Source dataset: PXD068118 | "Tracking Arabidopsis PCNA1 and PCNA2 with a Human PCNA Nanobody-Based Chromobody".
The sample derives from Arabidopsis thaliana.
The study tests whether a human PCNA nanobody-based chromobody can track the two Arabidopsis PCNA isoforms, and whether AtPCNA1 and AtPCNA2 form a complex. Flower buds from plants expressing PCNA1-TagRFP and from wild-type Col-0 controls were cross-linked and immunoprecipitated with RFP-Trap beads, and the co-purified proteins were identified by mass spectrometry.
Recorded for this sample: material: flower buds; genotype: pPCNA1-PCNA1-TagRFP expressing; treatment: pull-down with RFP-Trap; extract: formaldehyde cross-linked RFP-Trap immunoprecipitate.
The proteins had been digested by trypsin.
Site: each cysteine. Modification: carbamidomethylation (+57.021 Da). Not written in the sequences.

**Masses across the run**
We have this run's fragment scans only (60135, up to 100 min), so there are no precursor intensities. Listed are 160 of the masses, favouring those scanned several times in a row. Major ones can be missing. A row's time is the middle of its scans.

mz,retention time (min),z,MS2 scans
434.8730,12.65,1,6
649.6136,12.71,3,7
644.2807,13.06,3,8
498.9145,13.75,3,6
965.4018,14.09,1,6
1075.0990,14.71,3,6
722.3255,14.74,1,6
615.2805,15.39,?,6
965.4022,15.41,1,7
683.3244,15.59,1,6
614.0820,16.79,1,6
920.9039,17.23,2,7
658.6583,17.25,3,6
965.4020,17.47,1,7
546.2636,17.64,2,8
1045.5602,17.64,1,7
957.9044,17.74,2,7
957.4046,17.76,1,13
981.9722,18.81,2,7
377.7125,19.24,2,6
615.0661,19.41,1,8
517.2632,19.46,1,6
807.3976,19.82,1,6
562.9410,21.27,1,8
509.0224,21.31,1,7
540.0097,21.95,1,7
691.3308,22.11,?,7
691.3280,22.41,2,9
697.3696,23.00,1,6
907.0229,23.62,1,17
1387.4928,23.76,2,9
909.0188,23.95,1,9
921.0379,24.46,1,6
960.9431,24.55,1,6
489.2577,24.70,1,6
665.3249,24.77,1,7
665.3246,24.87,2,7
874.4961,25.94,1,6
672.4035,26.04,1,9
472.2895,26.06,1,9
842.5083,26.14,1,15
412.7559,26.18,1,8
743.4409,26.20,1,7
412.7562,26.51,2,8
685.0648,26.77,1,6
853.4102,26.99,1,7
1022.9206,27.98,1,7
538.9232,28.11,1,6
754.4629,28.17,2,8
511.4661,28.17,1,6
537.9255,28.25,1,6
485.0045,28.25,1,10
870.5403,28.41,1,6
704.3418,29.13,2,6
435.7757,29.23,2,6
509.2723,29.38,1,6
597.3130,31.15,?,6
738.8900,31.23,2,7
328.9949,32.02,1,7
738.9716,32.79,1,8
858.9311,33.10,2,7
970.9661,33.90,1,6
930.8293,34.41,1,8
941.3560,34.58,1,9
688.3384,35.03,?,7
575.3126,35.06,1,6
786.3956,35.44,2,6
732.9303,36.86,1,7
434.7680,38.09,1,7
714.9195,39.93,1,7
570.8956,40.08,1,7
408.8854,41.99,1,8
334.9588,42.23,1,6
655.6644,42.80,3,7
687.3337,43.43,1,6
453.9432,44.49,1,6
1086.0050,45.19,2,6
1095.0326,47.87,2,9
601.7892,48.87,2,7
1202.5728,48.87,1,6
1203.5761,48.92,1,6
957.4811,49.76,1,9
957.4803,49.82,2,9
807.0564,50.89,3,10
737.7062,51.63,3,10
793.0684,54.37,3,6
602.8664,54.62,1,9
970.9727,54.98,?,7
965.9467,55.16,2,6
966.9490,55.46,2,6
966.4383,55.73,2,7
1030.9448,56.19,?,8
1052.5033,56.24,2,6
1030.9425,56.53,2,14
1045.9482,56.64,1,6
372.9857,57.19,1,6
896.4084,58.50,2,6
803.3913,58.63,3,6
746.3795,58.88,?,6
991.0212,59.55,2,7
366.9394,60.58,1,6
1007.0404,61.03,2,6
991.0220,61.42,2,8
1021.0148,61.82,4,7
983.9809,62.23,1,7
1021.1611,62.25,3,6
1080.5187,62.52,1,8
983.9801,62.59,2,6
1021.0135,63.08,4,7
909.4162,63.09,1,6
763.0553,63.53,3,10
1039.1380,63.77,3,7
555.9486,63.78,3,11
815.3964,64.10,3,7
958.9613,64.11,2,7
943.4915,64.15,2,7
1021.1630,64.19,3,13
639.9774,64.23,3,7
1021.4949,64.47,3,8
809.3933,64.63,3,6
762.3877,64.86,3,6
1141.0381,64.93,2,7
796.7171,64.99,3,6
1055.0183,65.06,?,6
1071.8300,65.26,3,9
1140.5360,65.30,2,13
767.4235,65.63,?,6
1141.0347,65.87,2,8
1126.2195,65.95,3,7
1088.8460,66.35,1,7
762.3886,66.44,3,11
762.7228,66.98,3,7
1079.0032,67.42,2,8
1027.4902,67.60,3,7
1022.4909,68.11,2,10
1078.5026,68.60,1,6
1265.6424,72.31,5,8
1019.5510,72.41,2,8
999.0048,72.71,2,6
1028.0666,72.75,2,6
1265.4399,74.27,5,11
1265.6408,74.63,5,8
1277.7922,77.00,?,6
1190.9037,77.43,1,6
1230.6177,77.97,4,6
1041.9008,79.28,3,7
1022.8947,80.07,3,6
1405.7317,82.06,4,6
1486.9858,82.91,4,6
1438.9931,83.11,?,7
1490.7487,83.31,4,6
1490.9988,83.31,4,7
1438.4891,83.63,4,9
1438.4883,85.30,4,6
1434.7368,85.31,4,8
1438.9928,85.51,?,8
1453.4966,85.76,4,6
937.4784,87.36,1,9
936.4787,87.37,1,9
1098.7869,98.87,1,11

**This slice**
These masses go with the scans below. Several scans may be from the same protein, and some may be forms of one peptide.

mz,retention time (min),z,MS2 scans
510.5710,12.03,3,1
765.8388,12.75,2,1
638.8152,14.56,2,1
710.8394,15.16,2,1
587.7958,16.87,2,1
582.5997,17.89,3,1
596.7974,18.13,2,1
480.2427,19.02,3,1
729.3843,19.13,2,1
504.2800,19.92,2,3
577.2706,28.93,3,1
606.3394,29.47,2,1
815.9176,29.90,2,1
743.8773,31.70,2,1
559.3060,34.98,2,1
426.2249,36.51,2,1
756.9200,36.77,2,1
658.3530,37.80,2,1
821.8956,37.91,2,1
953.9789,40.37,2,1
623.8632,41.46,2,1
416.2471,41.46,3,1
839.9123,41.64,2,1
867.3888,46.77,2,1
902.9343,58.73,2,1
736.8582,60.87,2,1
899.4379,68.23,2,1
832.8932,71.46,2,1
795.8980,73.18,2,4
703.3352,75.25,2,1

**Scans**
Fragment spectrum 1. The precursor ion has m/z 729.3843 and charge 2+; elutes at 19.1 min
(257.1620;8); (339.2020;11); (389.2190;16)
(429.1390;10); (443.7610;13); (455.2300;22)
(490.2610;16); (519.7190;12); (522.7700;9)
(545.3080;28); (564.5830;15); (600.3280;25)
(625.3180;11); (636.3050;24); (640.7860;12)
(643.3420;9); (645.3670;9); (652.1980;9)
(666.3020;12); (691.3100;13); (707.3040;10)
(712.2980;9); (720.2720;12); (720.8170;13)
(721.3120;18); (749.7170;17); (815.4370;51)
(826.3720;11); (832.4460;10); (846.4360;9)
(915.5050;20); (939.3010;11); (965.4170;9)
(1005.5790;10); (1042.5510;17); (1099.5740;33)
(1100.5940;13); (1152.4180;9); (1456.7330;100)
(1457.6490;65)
Peak identities:
389.2190  y3 +NQK
545.3080  y5 +GV
815.4370  y8 +GNV
1042.5510  y10 +QV
1099.5740  y11 +G
643.3420  b7
257.1620  y2-18
625.3180  b7-18
Candidate: SATVGQVGNVGVNQK
Match confidence: leaning
Source protein: Large ribosomal subunit protein uL2cz/uL2cy (rpl2-A, P56791), if the peptide is right

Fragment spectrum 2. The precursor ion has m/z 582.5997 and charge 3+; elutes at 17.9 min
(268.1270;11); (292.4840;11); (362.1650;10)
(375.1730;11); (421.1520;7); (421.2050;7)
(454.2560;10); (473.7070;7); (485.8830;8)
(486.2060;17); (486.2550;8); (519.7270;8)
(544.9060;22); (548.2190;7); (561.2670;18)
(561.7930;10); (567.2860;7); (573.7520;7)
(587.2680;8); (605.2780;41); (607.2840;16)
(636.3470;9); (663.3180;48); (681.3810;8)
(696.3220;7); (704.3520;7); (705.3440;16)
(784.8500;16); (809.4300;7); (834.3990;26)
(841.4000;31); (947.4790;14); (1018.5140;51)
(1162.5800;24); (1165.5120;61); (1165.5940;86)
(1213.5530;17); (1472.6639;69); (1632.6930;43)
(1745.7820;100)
Peak identities:
605.2780  y5
704.3520  y6 +V
841.4000  y7 +H
421.2050  y7^2+
663.3180  y12^2+
1472.6639  y13 +M(ox)
1632.6930  y14 +C
544.9060  y14^3+
421.1520  b3 +ICM(ox)
587.2680  y5-18
561.2670  p-64^3+
1745.7820  p
Candidate: ICM(ox)LGDAQHVEEAEK
Match confidence: fairly confident
Source protein: Large ribosomal subunit protein uL1z (RPL10AA, Q8VZB9) (or a close relative)

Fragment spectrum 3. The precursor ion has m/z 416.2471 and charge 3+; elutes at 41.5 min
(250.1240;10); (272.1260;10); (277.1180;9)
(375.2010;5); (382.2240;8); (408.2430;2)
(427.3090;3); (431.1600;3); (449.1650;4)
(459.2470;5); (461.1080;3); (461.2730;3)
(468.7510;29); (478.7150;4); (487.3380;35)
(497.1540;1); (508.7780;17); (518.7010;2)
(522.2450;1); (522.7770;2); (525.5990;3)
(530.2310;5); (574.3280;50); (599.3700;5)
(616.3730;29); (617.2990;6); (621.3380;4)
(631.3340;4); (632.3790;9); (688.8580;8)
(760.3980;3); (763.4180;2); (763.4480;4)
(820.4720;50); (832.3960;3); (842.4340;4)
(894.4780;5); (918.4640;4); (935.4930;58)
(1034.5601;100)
Peak identities:
487.3380  y4
616.3730  y5 +E
763.4480  y6 +F
382.2240  y6^2+
820.4720  y7 +G
935.4930  y8 +D
1034.5601  y9 +V
574.3280  y10^2+ +L
631.3340  b6
760.3980  b7 +E
918.4640  y8-17
459.2470  y8-18^2+
508.7780  y9-18^2+
272.1260  internal VDG
277.1180  internal FE
449.1650  internal DGFE
Candidate: VLVDGFEIAKR
Match confidence: confident
Source protein: T-complex protein 1 subunit zeta 1 (CCT6A, Q9M888) (or a close relative)

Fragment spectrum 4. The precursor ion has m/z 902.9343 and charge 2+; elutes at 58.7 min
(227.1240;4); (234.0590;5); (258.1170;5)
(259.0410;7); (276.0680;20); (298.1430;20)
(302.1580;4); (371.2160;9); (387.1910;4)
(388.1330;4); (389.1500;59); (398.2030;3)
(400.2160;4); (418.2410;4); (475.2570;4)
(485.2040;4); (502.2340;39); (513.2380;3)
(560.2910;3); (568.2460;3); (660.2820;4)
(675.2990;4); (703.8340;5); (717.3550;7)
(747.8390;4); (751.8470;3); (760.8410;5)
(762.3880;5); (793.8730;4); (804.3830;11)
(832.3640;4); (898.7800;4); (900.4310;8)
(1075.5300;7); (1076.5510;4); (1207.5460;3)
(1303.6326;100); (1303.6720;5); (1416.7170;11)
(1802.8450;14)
Peak identities:
717.3550  y6
804.3830  y7 +S
1075.5300  y10 +GIT
1303.6326  y12 +PM
1416.7170  y13 +L
276.0680  b2 +DC
389.1500  b3 +L
502.2340  b4 +L
900.4310  b8
Candidate: DCLLPMGITSENVAER
Match confidence: fairly confident
Source protein: 3-ketoacyl-CoA thiolase 5, peroxisomal (KAT5, Q570C8)

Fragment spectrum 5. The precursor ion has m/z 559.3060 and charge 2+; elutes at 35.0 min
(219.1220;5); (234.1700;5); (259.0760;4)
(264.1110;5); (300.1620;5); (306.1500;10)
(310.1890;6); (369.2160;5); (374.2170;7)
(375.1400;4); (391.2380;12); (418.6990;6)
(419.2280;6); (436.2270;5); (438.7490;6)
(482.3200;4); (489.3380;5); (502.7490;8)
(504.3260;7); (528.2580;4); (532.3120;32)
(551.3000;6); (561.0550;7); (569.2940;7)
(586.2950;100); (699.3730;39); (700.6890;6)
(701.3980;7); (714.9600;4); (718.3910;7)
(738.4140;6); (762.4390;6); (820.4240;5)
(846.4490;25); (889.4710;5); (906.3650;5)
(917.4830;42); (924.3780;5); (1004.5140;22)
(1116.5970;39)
Peak identities:
374.2170  y3 +QAR
586.2950  y5 +PD
699.3730  y6 +I
846.4490  y7 +F
917.4830  y8 +A
1004.5140  y9 +S
419.2280  b4
532.3120  b5 +I
Candidate: ISAFIPDQAR
Match confidence: confident
Source protein: Small ribosomal subunit protein mS23 (Q8LC77)

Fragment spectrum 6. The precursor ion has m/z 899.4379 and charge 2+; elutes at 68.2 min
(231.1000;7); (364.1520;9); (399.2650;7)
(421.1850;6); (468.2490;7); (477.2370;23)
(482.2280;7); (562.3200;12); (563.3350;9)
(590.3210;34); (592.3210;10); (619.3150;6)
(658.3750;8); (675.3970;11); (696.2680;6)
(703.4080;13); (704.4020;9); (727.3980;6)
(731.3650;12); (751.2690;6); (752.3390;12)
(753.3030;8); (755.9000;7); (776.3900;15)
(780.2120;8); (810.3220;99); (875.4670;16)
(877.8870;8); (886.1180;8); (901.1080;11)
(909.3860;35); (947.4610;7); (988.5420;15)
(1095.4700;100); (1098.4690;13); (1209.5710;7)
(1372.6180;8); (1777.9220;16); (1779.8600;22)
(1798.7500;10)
Peak identities:
421.1850  y3 +DMR
696.2680  y6 +SGM
753.3030  y7 +G
810.3220  y8 +G
909.3860  y9 +V
1095.4700  y10 +W
590.3210  b5
703.4080  b6 +I
988.5420  b8 +WV
562.3200  a5
364.1520  internal AEY
477.2370  internal IAEY
Candidate: IIAEYIWVGGSGMDMR
Match confidence: fairly confident
Source protein: Glutamine synthetase cytosolic isozyme 1-2 (GLN1-2, Q8LCE1) (or a close relative)

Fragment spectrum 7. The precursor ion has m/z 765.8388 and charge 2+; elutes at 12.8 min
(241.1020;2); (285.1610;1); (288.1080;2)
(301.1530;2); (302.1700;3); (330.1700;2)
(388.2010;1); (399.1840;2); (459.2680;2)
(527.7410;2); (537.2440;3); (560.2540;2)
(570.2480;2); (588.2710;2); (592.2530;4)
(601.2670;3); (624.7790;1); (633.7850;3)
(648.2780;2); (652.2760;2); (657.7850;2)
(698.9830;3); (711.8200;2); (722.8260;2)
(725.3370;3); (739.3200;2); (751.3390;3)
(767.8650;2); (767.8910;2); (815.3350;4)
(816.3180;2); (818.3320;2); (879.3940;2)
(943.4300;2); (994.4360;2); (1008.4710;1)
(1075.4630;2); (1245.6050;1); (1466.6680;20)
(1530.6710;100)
Peak identities:
588.2710  y4
725.3370  y5 +H
601.2670  y9^2+
330.1700  b3 +DLT
943.4300  b8
527.7410  y8-18^2+
592.2530  y9-18^2+
570.2480  b5-18
302.1700  a3
Candidate: DLTEEFAHYDYK
Match confidence: fairly confident
Source protein: hypothetical protein (AT9943_LOCUS17276, A0A7G2F2H0)

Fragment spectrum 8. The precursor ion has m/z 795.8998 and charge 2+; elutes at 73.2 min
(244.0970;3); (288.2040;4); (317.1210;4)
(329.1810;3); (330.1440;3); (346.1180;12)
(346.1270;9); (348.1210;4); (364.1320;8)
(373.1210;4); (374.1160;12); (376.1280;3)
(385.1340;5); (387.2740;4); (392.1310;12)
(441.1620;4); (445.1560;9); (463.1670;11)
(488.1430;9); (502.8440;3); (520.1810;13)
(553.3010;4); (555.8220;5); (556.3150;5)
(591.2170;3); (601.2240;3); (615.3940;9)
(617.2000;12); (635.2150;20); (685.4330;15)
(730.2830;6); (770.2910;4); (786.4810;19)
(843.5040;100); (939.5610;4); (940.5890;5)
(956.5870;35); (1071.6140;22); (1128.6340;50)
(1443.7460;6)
Peak identities:
786.4810  y7
843.5040  y8 +G
956.5870  y9 +L
1071.6140  y10 +N(deam)
392.1310  b3 +EMM
635.2150  b5 +QN(deam)
939.5610  y9-17
1443.7460  y13-18
374.1160  b3-18
617.2000  b5-18
730.2830  b6-18
364.1320  a3
244.0970  internal QN(deam)
Candidate: EMMQN(deam)LGNDALILK
Match confidence: tentative

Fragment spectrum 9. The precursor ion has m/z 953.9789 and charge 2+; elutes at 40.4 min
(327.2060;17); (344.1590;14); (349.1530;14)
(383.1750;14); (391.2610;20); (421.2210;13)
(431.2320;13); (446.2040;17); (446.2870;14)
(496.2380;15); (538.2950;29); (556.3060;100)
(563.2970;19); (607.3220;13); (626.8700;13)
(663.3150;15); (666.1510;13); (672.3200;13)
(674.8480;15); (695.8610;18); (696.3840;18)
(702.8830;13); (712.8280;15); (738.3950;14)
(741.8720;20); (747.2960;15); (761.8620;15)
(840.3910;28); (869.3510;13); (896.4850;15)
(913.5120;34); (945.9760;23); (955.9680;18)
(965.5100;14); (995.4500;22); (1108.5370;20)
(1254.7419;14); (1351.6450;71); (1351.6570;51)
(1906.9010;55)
Peak identities:
1351.6450  y13
327.2060  b3 +IVN
556.3060  b5 +TQ
913.5120  b8 +PFI
538.2950  b5-18
896.4850  b8-17
344.1590  internal NTQ
Candidate: IVNTQPFISDDASVASSR
Match confidence: tentative
Source protein: Bystin (ENP1, Q8RWS4), if the peptide is right

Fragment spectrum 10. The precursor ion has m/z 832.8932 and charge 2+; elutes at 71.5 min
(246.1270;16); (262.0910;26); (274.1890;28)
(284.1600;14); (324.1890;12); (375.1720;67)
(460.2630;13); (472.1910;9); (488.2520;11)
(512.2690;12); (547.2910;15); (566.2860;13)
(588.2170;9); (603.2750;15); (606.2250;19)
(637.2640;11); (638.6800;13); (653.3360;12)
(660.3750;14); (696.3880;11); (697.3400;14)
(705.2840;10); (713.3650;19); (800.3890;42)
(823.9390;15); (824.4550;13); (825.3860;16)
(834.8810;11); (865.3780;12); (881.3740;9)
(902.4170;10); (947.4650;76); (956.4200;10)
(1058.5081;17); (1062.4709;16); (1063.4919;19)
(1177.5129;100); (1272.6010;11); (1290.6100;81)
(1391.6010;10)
Peak identities:
274.1890  y2 +VR
566.2860  y4 +YE
713.3650  y5 +F
800.3890  y6 +S
947.4650  y7 +F
1062.4709  y8 +D
1177.5129  y9 +D
1290.6100  y10 +L
375.1720  b3 +TCI
488.2520  b4 +L
603.2750  b5 +D
865.3780  b7 +DF
1391.6010  b11
1272.6010  y10-18
460.2630  a4
Candidate: TCILDDFSFYEVR
Match confidence: confident
Source protein: YTH domain-containing protein ECT2 (ECT2, Q9LJE5)

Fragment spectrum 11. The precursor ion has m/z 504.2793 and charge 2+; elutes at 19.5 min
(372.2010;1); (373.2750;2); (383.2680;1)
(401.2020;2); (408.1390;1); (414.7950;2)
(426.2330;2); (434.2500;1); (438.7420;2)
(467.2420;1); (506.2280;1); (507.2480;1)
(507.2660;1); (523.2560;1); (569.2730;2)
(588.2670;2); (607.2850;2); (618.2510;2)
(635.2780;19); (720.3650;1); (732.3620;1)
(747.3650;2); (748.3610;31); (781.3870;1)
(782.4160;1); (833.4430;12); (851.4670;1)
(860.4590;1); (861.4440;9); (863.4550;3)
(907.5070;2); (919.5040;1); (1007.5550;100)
Peak identities:
373.2750  y3 +IIK
506.2280  b4
635.2780  b5 +E
748.3610  b6 +I
861.4440  b7 +I
618.2510  b5-17
607.2850  a5
720.3650  a6
1007.5550  p
408.1390  internal YDE
Candidate: ARYDEIIK
Match confidence: doubtful
Lower-ranked matches: (+26)-EQVDHIIK - doubtful
More than one sequence is compatible with the scan.
Source protein: Elongation factor 1-alpha 1 (A1, P0DH99), if the peptide is right

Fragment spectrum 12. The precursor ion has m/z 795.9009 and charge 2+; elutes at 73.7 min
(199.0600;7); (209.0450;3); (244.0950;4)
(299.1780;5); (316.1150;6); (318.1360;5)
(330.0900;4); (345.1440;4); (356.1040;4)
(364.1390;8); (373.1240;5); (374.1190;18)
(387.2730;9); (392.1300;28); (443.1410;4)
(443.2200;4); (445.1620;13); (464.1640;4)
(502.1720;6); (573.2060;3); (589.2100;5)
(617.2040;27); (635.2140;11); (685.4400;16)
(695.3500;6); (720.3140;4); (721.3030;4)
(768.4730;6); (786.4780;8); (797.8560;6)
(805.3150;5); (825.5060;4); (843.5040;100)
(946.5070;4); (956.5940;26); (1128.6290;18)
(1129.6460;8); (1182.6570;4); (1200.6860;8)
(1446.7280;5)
Peak identities: no ion series assigned
Candidate: unassigned

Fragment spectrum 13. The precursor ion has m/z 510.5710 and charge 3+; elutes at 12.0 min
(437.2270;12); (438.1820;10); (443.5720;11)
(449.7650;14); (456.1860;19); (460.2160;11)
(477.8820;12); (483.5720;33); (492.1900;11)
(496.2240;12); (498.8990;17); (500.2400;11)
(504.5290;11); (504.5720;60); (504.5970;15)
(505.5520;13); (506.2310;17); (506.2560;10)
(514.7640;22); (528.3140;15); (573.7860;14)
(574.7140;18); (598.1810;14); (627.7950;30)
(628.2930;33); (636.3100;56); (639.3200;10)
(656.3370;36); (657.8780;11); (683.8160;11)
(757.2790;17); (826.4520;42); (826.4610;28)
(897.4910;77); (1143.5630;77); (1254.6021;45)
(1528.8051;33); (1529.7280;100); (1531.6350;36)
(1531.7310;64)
Peak identities:
656.3370  y5
826.4520  y7 +AV
897.4910  y8 +A
514.7640  y9^2+ +M
1143.5630  y10 +D
636.3100  y11^2+ +Q
639.3200  y5-17
506.2560  y9-17^2+
1254.6021  y11-17
627.7950  y11-17^2+
757.2790  b7-18
504.5720  p-18^3+
628.2930  y11-17^2+ M+1
Candidate: EEQDMAAVESHKR
Match confidence: confident
Source protein: 3-ketoacyl-CoA thiolase 5, peroxisomal (KAT5, Q570C8)

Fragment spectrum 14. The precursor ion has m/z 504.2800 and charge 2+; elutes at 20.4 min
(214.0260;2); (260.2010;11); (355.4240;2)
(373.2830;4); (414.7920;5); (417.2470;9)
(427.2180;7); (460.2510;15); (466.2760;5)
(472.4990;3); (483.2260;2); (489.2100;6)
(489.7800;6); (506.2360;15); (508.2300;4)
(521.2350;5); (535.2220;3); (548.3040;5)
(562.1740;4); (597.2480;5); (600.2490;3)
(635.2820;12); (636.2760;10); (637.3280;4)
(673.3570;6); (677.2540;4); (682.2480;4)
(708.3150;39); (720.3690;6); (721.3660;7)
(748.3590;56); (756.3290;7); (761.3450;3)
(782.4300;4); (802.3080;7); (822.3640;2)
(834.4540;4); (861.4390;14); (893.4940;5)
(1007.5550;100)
Peak identities:
260.2010  y2 +IK
373.2830  y3 +I
506.2360  b4
635.2820  b5 +E
748.3590  b6 +I
861.4390  b7 +I
460.2510  y7-17^2+
489.2100  b4-17
720.3690  a6
1007.5550  p
Candidate: ARYDEIIK
Match confidence: doubtful
Source protein: Elongation factor 1-alpha 1 (A1, P0DH99), if the peptide is right

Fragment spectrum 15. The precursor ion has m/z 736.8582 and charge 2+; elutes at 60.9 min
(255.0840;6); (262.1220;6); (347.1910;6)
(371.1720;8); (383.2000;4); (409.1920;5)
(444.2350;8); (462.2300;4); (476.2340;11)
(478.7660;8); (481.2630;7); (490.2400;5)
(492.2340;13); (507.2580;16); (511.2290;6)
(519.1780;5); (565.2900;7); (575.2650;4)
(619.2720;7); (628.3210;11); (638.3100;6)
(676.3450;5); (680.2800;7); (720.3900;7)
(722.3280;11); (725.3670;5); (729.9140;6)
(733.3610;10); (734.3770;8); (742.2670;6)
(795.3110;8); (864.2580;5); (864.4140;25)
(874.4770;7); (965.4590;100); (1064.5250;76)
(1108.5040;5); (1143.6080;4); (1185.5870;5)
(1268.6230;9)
Peak identities:
347.1910  y3 +EAK
476.2340  y4 +E
676.3450  y6 +SI
733.3610  y7 +G
864.4140  y8 +M
965.4590  y9 +T
1064.5250  y10 +V
1268.6230  y12 +GF
262.1220  b3 +GFG
409.1920  b4 +F
490.2400  b5-18
722.3280  b7-18
1108.5040  b11-18
Candidate: GFGFVTMGSIEEAK
Match confidence: confident
Source protein: RNA-binding protein CP33, chloroplastic (CP33, Q39061)

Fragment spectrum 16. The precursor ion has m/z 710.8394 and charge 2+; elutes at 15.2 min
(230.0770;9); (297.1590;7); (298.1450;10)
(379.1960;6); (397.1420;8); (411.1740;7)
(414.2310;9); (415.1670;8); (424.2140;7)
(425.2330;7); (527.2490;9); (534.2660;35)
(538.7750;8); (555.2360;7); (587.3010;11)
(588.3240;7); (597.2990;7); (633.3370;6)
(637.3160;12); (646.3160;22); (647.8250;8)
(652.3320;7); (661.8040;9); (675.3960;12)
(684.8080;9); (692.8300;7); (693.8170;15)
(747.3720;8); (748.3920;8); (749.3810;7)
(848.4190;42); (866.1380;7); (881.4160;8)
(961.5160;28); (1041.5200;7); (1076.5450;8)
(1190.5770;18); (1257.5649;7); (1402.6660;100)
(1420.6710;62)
Peak identities:
534.2660  y4
633.3370  y5 +V
747.3720  y6 +N
848.4190  y7 +T
961.5160  y8 +L
1076.5450  y9 +N(deam)
538.7750  y9^2+
1190.5770  y10 +N
646.3160  y11^2+ +T
379.1960  y3-18
637.3160  y11-18^2+
555.2360  b5-18
1420.6710  p
Candidate: ETNN(deam)LTNVHSYK
Match confidence: fairly confident
Lower-ranked matches: ETN(deam)NLTNVHSYK - doubtful
These differ only in where the modification sits.
Source protein: Large ribosomal subunit protein eL28z (RPL28A, O82204)

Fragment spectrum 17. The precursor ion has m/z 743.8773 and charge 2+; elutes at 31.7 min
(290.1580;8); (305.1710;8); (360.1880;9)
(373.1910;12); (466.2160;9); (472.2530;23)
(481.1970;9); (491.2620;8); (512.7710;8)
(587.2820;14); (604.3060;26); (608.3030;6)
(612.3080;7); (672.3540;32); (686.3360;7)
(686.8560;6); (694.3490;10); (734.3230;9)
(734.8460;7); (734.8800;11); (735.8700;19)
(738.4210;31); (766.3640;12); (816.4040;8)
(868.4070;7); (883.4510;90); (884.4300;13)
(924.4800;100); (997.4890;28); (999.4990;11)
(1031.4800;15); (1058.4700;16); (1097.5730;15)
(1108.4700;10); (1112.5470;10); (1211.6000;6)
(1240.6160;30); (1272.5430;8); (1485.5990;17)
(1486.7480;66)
Peak identities:
672.3540  y6
883.4510  y8 +PN
997.4890  y9 +N
1240.6160  y12 +GSV
694.3490  y13^2+ +F
604.3060  b6
1112.5470  b11
1211.6000  b12 +V
373.1910  b4-18
472.2530  b5-18
587.2820  b6-17
734.8800  p-18^2+
1486.7480  p
608.3030  internal PNPAEV
Candidate: VFGSVNPNPAEVEK
Match confidence: confident
Source protein: Protein EMSY-LIKE 3 (EML3, F4K2F0)

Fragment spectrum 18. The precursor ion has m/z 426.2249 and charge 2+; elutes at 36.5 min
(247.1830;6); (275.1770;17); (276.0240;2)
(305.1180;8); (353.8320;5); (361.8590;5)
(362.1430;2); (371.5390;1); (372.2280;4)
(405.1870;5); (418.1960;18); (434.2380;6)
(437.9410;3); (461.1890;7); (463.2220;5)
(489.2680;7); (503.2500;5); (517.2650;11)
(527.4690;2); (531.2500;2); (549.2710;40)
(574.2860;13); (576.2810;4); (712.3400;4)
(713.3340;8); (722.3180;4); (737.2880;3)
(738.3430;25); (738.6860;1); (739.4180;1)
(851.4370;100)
Peak identities:
434.2380  y4
549.2710  y5 +D
712.3400  y6 +Y
418.1960  b3 +(+26)-IYD
517.2650  b4 +V
574.2860  b5 +G
531.2500  y5-18
275.1770  a2
489.2680  a4
851.4370  p
Candidate: (+26)-IYDVGMK
Match confidence: fairly confident
Source protein: Large ribosomal subunit protein uL16z (RPL10A, Q93VT9) (or a close relative)

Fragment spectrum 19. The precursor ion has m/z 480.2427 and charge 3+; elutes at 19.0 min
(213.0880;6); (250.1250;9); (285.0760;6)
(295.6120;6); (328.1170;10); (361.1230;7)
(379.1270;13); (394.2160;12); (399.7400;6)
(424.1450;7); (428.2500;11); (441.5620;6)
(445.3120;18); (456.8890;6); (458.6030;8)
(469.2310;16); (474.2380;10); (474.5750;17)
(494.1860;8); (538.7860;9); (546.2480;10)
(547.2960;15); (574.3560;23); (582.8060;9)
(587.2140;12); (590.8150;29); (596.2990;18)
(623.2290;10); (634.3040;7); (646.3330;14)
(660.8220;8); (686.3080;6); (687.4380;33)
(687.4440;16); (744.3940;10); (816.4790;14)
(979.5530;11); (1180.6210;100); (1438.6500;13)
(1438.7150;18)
Peak identities: no ion series assigned
Candidate: not identified

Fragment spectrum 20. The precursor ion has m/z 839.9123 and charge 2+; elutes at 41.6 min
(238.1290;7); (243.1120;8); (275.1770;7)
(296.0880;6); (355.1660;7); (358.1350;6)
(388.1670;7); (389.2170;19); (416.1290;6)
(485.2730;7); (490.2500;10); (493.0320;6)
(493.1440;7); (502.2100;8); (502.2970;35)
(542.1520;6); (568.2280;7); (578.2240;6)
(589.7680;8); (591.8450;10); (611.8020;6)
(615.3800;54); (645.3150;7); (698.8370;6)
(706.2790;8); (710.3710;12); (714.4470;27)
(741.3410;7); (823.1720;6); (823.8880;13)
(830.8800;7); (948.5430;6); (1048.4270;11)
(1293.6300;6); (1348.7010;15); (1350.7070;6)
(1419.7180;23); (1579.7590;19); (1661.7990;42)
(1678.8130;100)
Peak identities:
389.2170  y3 +NQK
502.2970  y4 +L
615.3800  y5 +I
714.4470  y6 +V
948.5430  y8 +SF
1348.7010  y12
1419.7180  y13 +A
710.3710  y13^2+
1579.7590  y14 +C
388.1670  b4
502.2100  b5 +N
485.2730  y4-17
243.1120  internal NQ
358.1350  internal AGND
Candidate: VCAGNDNSFVILNQK
Match confidence: confident
Source protein: T-complex protein 1 subunit zeta 1 (CCT6A, Q9M888)

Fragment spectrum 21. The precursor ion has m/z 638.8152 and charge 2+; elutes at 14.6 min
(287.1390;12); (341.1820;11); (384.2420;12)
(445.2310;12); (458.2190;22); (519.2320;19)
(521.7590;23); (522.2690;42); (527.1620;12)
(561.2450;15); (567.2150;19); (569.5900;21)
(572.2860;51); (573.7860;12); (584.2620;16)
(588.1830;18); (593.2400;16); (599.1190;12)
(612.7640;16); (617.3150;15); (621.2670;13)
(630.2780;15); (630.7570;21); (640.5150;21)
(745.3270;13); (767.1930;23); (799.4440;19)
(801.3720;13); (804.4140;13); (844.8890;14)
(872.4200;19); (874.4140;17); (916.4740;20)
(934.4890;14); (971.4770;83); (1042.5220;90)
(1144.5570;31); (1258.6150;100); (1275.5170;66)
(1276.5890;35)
Peak identities: no ion series assigned
Candidate: none found

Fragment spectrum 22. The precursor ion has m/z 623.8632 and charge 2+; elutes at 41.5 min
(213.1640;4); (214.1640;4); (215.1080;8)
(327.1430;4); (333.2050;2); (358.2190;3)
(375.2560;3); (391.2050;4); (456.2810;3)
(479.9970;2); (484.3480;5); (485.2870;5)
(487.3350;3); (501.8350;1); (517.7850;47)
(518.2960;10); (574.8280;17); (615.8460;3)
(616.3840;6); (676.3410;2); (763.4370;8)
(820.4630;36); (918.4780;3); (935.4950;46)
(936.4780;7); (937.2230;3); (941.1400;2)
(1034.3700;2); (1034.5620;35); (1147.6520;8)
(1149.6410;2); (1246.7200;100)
The same neutral mass as scan 3, in a different charge state and at about the same time. Recurring here: that scan's y4, y5, y6, y7, y8 and y9.
Peak identities:
487.3350  y4
616.3840  y5 +E
763.4370  y6 +F
820.4630  y7 +G
935.4950  y8 +D
1034.5620  y9 +V
517.7850  y9^2+
1147.6520  y10 +L
213.1640  b2 +VL
918.4780  y8-17
1246.7200  p
Candidate: VLVDGFEIAKR
Match confidence: confident
Source protein: T-complex protein 1 subunit zeta 1 (CCT6A, Q9M888) (or a close relative)

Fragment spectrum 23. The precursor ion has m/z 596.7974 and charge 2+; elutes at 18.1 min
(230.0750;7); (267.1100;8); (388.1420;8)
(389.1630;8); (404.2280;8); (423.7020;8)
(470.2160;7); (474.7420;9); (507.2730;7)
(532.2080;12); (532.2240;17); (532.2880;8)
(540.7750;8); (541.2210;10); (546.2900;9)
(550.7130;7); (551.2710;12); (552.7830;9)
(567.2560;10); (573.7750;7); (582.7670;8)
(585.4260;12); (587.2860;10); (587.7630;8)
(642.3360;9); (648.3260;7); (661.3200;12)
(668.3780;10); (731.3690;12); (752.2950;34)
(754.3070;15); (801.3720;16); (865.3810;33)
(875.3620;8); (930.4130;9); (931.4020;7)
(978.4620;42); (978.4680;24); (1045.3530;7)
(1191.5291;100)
Peak identities: no ion series assigned
Candidate: no confident match

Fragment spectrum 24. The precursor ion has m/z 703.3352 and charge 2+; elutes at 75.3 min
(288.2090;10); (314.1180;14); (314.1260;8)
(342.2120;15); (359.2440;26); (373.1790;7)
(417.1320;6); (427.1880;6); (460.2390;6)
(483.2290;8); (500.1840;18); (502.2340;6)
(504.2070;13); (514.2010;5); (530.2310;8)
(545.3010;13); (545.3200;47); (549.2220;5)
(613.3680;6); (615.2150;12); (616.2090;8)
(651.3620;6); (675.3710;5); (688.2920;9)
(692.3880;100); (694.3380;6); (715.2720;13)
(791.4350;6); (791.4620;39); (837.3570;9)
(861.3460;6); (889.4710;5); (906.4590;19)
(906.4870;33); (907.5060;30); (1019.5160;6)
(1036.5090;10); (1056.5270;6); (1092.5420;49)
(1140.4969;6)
Peak identities:
359.2440  y3 +AIR
545.3200  y4 +W
692.3880  y5 +F
791.4620  y6 +V
906.4870  y7 +D
1092.5420  y9 +GE
314.1180  b3 +(pyro)-QAM
500.1840  b5 +GE
615.2150  b6 +D
861.3460  b8 +VF
342.2120  y3-17
675.3710  y5-17
889.4710  y7-17
694.3380  p-18^2+
Candidate: (pyro)-QAMGEDVFWAIR
Match confidence: confident
Source protein: Berberine bridge enzyme-like 16 (At2g34810, O64745)

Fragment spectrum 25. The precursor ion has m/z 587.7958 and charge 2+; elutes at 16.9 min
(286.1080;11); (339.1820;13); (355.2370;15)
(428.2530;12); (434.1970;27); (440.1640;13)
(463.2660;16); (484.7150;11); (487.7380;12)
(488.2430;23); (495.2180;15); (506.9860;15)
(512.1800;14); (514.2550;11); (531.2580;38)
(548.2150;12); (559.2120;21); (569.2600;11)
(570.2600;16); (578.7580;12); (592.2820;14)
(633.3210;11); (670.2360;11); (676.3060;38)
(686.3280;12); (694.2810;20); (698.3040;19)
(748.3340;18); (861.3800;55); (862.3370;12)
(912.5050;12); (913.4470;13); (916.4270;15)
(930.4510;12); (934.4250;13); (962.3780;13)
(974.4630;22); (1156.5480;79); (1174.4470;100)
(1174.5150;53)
Peak identities:
434.1970  y4
676.3060  y6 +NQ
861.3800  y8 +NA
974.4630  y9 +L
487.7380  y9^2+
531.2580  y10^2+ +S
428.2530  b4
913.4470  b9
Candidate: LSLNANQN(deam)GSR
Match confidence: fairly confident
Source protein: 65-kDa microtubule-associated protein 1 (MAP65-1, Q9FLP0)

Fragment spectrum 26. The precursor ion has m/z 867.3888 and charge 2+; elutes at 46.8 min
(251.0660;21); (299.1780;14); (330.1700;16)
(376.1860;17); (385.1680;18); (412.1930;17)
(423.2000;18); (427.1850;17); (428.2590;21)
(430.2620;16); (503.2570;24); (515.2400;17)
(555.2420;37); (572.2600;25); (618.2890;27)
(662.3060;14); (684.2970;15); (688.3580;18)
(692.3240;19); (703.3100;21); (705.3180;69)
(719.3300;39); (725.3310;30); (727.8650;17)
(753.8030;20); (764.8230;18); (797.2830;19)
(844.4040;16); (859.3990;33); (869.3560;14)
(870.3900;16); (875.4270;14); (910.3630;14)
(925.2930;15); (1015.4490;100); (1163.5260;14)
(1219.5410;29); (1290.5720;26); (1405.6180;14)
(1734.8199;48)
Peak identities:
503.2570  y4
618.2890  y5 +N(deam)
705.3180  y6 +S
1015.4490  y8 +FY
1219.5410  y10 +GF
1290.5720  y11 +A
330.1700  b3 +SEI
515.2400  b5 +NA
572.2600  b6 +G
719.3300  b7 +F
427.1850  b4-17
555.2420  b6-17
423.2000  internal AGFF
Candidate: SEINAGFFYSN(deam)AEQR
Match confidence: fairly confident
Source protein: T-complex protein 1 subunit zeta 1 (CCT6A, Q9M888) (or a close relative)

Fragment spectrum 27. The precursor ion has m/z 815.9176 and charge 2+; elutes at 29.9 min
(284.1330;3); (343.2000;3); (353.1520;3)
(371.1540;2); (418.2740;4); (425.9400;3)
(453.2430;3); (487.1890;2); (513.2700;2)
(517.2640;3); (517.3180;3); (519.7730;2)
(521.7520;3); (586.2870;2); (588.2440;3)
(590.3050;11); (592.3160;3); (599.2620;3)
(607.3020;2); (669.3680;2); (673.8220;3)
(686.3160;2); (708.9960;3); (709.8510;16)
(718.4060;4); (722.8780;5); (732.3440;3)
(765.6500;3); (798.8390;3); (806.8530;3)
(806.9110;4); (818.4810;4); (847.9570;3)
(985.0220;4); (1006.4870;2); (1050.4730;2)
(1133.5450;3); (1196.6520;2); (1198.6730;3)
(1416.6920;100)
Peak identities: no ion series assigned
Candidate: no peptide assigned

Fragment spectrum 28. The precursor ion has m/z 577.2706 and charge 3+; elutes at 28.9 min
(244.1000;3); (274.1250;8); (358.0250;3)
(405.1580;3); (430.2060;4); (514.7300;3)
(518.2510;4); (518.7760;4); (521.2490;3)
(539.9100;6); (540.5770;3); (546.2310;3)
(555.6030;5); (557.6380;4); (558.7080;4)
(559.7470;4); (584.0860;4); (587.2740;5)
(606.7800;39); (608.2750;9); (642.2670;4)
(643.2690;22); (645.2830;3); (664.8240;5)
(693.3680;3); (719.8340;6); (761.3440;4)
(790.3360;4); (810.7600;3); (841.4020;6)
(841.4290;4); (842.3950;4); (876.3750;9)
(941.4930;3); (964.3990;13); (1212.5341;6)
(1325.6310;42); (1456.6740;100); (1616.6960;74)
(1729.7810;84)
Compared with scan 2, the neutral mass is about 15.99 Da lighter. Shared peaks include that scan's y7. Shifted by that mass: that scan's b3 to 405.1580, y13 to 1456.6740, y14 to 1616.6960.
Peak identities:
841.4020  y7
1212.5341  y11
606.7800  y11^2+
1325.6310  y12 +L
1456.6740  y13 +M
1616.6960  y14 +C
274.1250  b2 +IC
405.1580  b3 +M
518.2510  b4 +L
761.3440  b7 +GDA
587.2740  y5-18
719.8340  y13-18^2+
1729.7810  p
Candidate: ICMLGDAQHVEEAEK
Match confidence: fairly confident
Source protein: Large ribosomal subunit protein uL1z (RPL10AA, Q8VZB9) (or a close relative)

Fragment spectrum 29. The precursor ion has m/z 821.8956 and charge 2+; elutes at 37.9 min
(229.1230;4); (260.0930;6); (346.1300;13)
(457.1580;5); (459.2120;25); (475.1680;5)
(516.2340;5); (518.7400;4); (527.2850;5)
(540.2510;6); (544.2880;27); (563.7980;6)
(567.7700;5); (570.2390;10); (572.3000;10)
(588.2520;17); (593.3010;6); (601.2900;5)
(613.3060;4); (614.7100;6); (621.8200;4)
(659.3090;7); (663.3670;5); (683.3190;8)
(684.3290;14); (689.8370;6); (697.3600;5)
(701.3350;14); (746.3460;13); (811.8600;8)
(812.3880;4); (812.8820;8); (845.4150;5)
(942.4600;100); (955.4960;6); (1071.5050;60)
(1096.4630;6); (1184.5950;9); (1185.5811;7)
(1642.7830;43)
Peak identities:
544.2880  y5
659.3090  y6 +D
746.3460  y7 +S
845.4150  y8 +V
942.4600  y9 +P
1071.5050  y10 +E
1184.5950  y11 +L
346.1300  b3 +TED
459.2120  b4 +L
572.3000  b5 +L
701.3350  b6 +E
683.3190  b6-18
812.8820  p-18^2+
Candidate: TEDLLEPVSDSANPR
Match confidence: confident
Source protein: DNA ligase 1 (LIG1, Q42572)

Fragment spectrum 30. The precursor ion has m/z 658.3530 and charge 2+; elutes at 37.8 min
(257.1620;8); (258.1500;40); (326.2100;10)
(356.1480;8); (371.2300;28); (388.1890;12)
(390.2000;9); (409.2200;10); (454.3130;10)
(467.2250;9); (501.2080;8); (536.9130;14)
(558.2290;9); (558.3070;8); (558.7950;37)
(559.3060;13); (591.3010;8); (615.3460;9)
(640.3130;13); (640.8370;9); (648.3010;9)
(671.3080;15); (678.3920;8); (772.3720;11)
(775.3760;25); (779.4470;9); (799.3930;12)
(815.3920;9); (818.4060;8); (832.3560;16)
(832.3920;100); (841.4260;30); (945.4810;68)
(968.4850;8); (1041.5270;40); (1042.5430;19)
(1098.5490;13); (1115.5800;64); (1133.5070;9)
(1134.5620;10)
Peak identities:
390.2000  y3 +DQK
775.3760  y6 +HTF
388.1890  y6^2+
832.3920  y7 +G
945.4810  y8 +I
1115.5800  y10 +GL
258.1500  b3 +SIG
371.2300  b4 +L
678.3920  b7 +IGH
779.4470  b8 +T
1041.5270  b10 +FD
257.1620  y2-18
1098.5490  y10-17
409.2200  internal IGHT
501.2080  internal HTFD
Candidate: SIGLIGHTFDQK
Match confidence: confident
Source protein: ATP-citrate synthase beta chain protein 1 (ACLB-1, Q9C522) (or a close relative)

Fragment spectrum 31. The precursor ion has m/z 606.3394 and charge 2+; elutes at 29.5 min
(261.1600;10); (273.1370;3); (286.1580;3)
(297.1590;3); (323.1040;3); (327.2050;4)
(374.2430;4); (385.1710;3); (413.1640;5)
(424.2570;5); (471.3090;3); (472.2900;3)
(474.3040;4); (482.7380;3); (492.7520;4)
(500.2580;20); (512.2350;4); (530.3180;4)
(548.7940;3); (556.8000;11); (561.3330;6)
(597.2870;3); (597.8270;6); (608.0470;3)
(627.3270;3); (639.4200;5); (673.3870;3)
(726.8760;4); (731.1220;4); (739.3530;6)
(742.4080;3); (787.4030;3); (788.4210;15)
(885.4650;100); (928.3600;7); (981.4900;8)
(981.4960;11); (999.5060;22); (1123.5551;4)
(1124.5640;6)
Peak identities:
261.1600  y2 +NK
374.2430  y3 +L
673.3870  y6 +AEV
788.4210  y7 +N(deam)
885.4650  y8 +P
999.5060  y9 +N
500.2580  y9^2+
556.8000  y10^2+ +L
327.2050  b3 +VLN
424.2570  b4 +P
739.3530  b7 +N(deam)AE
981.4960  y9-18
597.8270  p-17^2+
413.1640  internal PN(deam)AE
512.2350  internal PN(deam)AEV
Candidate: VLNPN(deam)AEVLNK
Match confidence: confident
Source protein: T-complex protein 1 subunit zeta 1 (CCT6A, Q9M888) (or a close relative)

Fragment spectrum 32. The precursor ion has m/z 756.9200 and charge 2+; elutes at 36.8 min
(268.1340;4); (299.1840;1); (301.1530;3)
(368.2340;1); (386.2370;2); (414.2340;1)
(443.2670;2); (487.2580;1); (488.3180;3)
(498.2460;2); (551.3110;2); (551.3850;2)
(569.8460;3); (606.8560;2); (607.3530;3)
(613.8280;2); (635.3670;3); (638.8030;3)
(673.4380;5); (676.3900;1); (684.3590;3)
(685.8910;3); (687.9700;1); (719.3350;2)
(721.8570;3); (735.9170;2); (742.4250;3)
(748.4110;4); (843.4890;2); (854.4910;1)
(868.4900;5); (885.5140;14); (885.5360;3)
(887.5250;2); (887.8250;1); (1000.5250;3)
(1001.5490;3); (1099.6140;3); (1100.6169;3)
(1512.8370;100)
Peak identities:
488.3180  y4
673.4380  y6 +KG
885.5140  y8 +PD
443.2670  y8^2+
1000.5250  y9 +D
1099.6140  y10 +V
606.8560  y11^2+ +I
635.3670  y12^2+ +G
685.8910  y13^2+ +T
301.1530  b4
414.2340  b5 +I
868.4900  y8-17
748.4110  p-17^2+
1512.8370  p
607.3530  y11^2+ M+1
1100.6169  y10 M+1
Candidate: AATGIVDPDKGISLR
Match confidence: confident
Source protein: DNA ligase 1 (LIG1, Q42572)

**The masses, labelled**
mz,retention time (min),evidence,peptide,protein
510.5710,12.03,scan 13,EEQDMAAVESHKR,KAT5
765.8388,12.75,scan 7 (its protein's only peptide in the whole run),DLTEEFAHYDYK,hypothetical protein (A0A7G2F2H0) (rests on one peptide)
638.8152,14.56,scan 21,unassigned,-
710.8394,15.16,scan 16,ETNN(deam)LTNVHSYK (site uncertain),RPL28A
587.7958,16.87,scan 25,LSLNANQN(deam)GSR,MAP65-1
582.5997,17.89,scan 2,ICM(ox)LGDAQHVEEAEK,RPL10AA (or a close relative)
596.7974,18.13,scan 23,unassigned,-
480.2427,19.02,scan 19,unassigned,-
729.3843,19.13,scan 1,SATVGQVGNVGVNQK (uncertain),"rpl2-A, if the peptide is right"
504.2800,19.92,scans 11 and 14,ARYDEIIK (only a guess),"A1, if the peptide is right"
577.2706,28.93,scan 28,ICMLGDAQHVEEAEK,RPL10AA (or a close relative)
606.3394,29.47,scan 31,VLNPN(deam)AEVLNK,CCT6A (or a close relative)
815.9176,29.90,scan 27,unassigned,-
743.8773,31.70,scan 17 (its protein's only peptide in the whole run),VFGSVNPNPAEVEK,EML3 (rests on one peptide)
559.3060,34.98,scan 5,ISAFIPDQAR,Small ribosomal subunit protein mS23 (Q8LC77)
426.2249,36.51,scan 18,(+26)-IYDVGMK,RPL10A (or a close relative)
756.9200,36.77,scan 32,AATGIVDPDKGISLR,LIG1
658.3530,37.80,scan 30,SIGLIGHTFDQK,ACLB-1 (or a close relative)
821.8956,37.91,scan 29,TEDLLEPVSDSANPR,LIG1
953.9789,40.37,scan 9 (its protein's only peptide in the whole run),IVNTQPFISDDASVASSR (uncertain),"ENP1, if the peptide is right (rests on one peptide)"
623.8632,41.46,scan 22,VLVDGFEIAKR,CCT6A (or a close relative)
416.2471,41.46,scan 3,VLVDGFEIAKR,CCT6A (or a close relative)
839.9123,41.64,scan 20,VCAGNDNSFVILNQK,CCT6A
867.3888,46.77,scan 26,SEINAGFFYSN(deam)AEQR,CCT6A (or a close relative)
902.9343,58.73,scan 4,DCLLPMGITSENVAER,KAT5
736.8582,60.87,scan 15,GFGFVTMGSIEEAK,CP33
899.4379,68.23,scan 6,IIAEYIWVGGSGMDMR,GLN1-2 (or a close relative)
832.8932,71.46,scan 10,TCILDDFSFYEVR,ECT2
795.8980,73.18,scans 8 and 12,EMMQN(deam)LGNDALILK (uncertain),-
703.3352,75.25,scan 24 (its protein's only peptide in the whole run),(pyro)-QAMGEDVFWAIR,At2g34810 (rests on one peptide)

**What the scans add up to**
- Scans 3, 20, 22, 26 and 31: 4 peptides of T-complex protein 1 subunit zeta 1 (CCT6A, Q9M888). These scans cover residues 5-15, 117-127, 245-259 and 284-298 of its 535 residues. 3 of the peptides could also come from a close relative.
- Scans 4 and 13: 2 peptides of 3-ketoacyl-CoA thiolase 5, peroxisomal (KAT5, Q570C8). These scans cover residues 192-207 and 213-225 of its 457 residues.
- Scans 29 and 32: 2 peptides of DNA ligase 1 (LIG1, Q42572). These scans cover residues 107-121 and 733-747 of its 790 residues.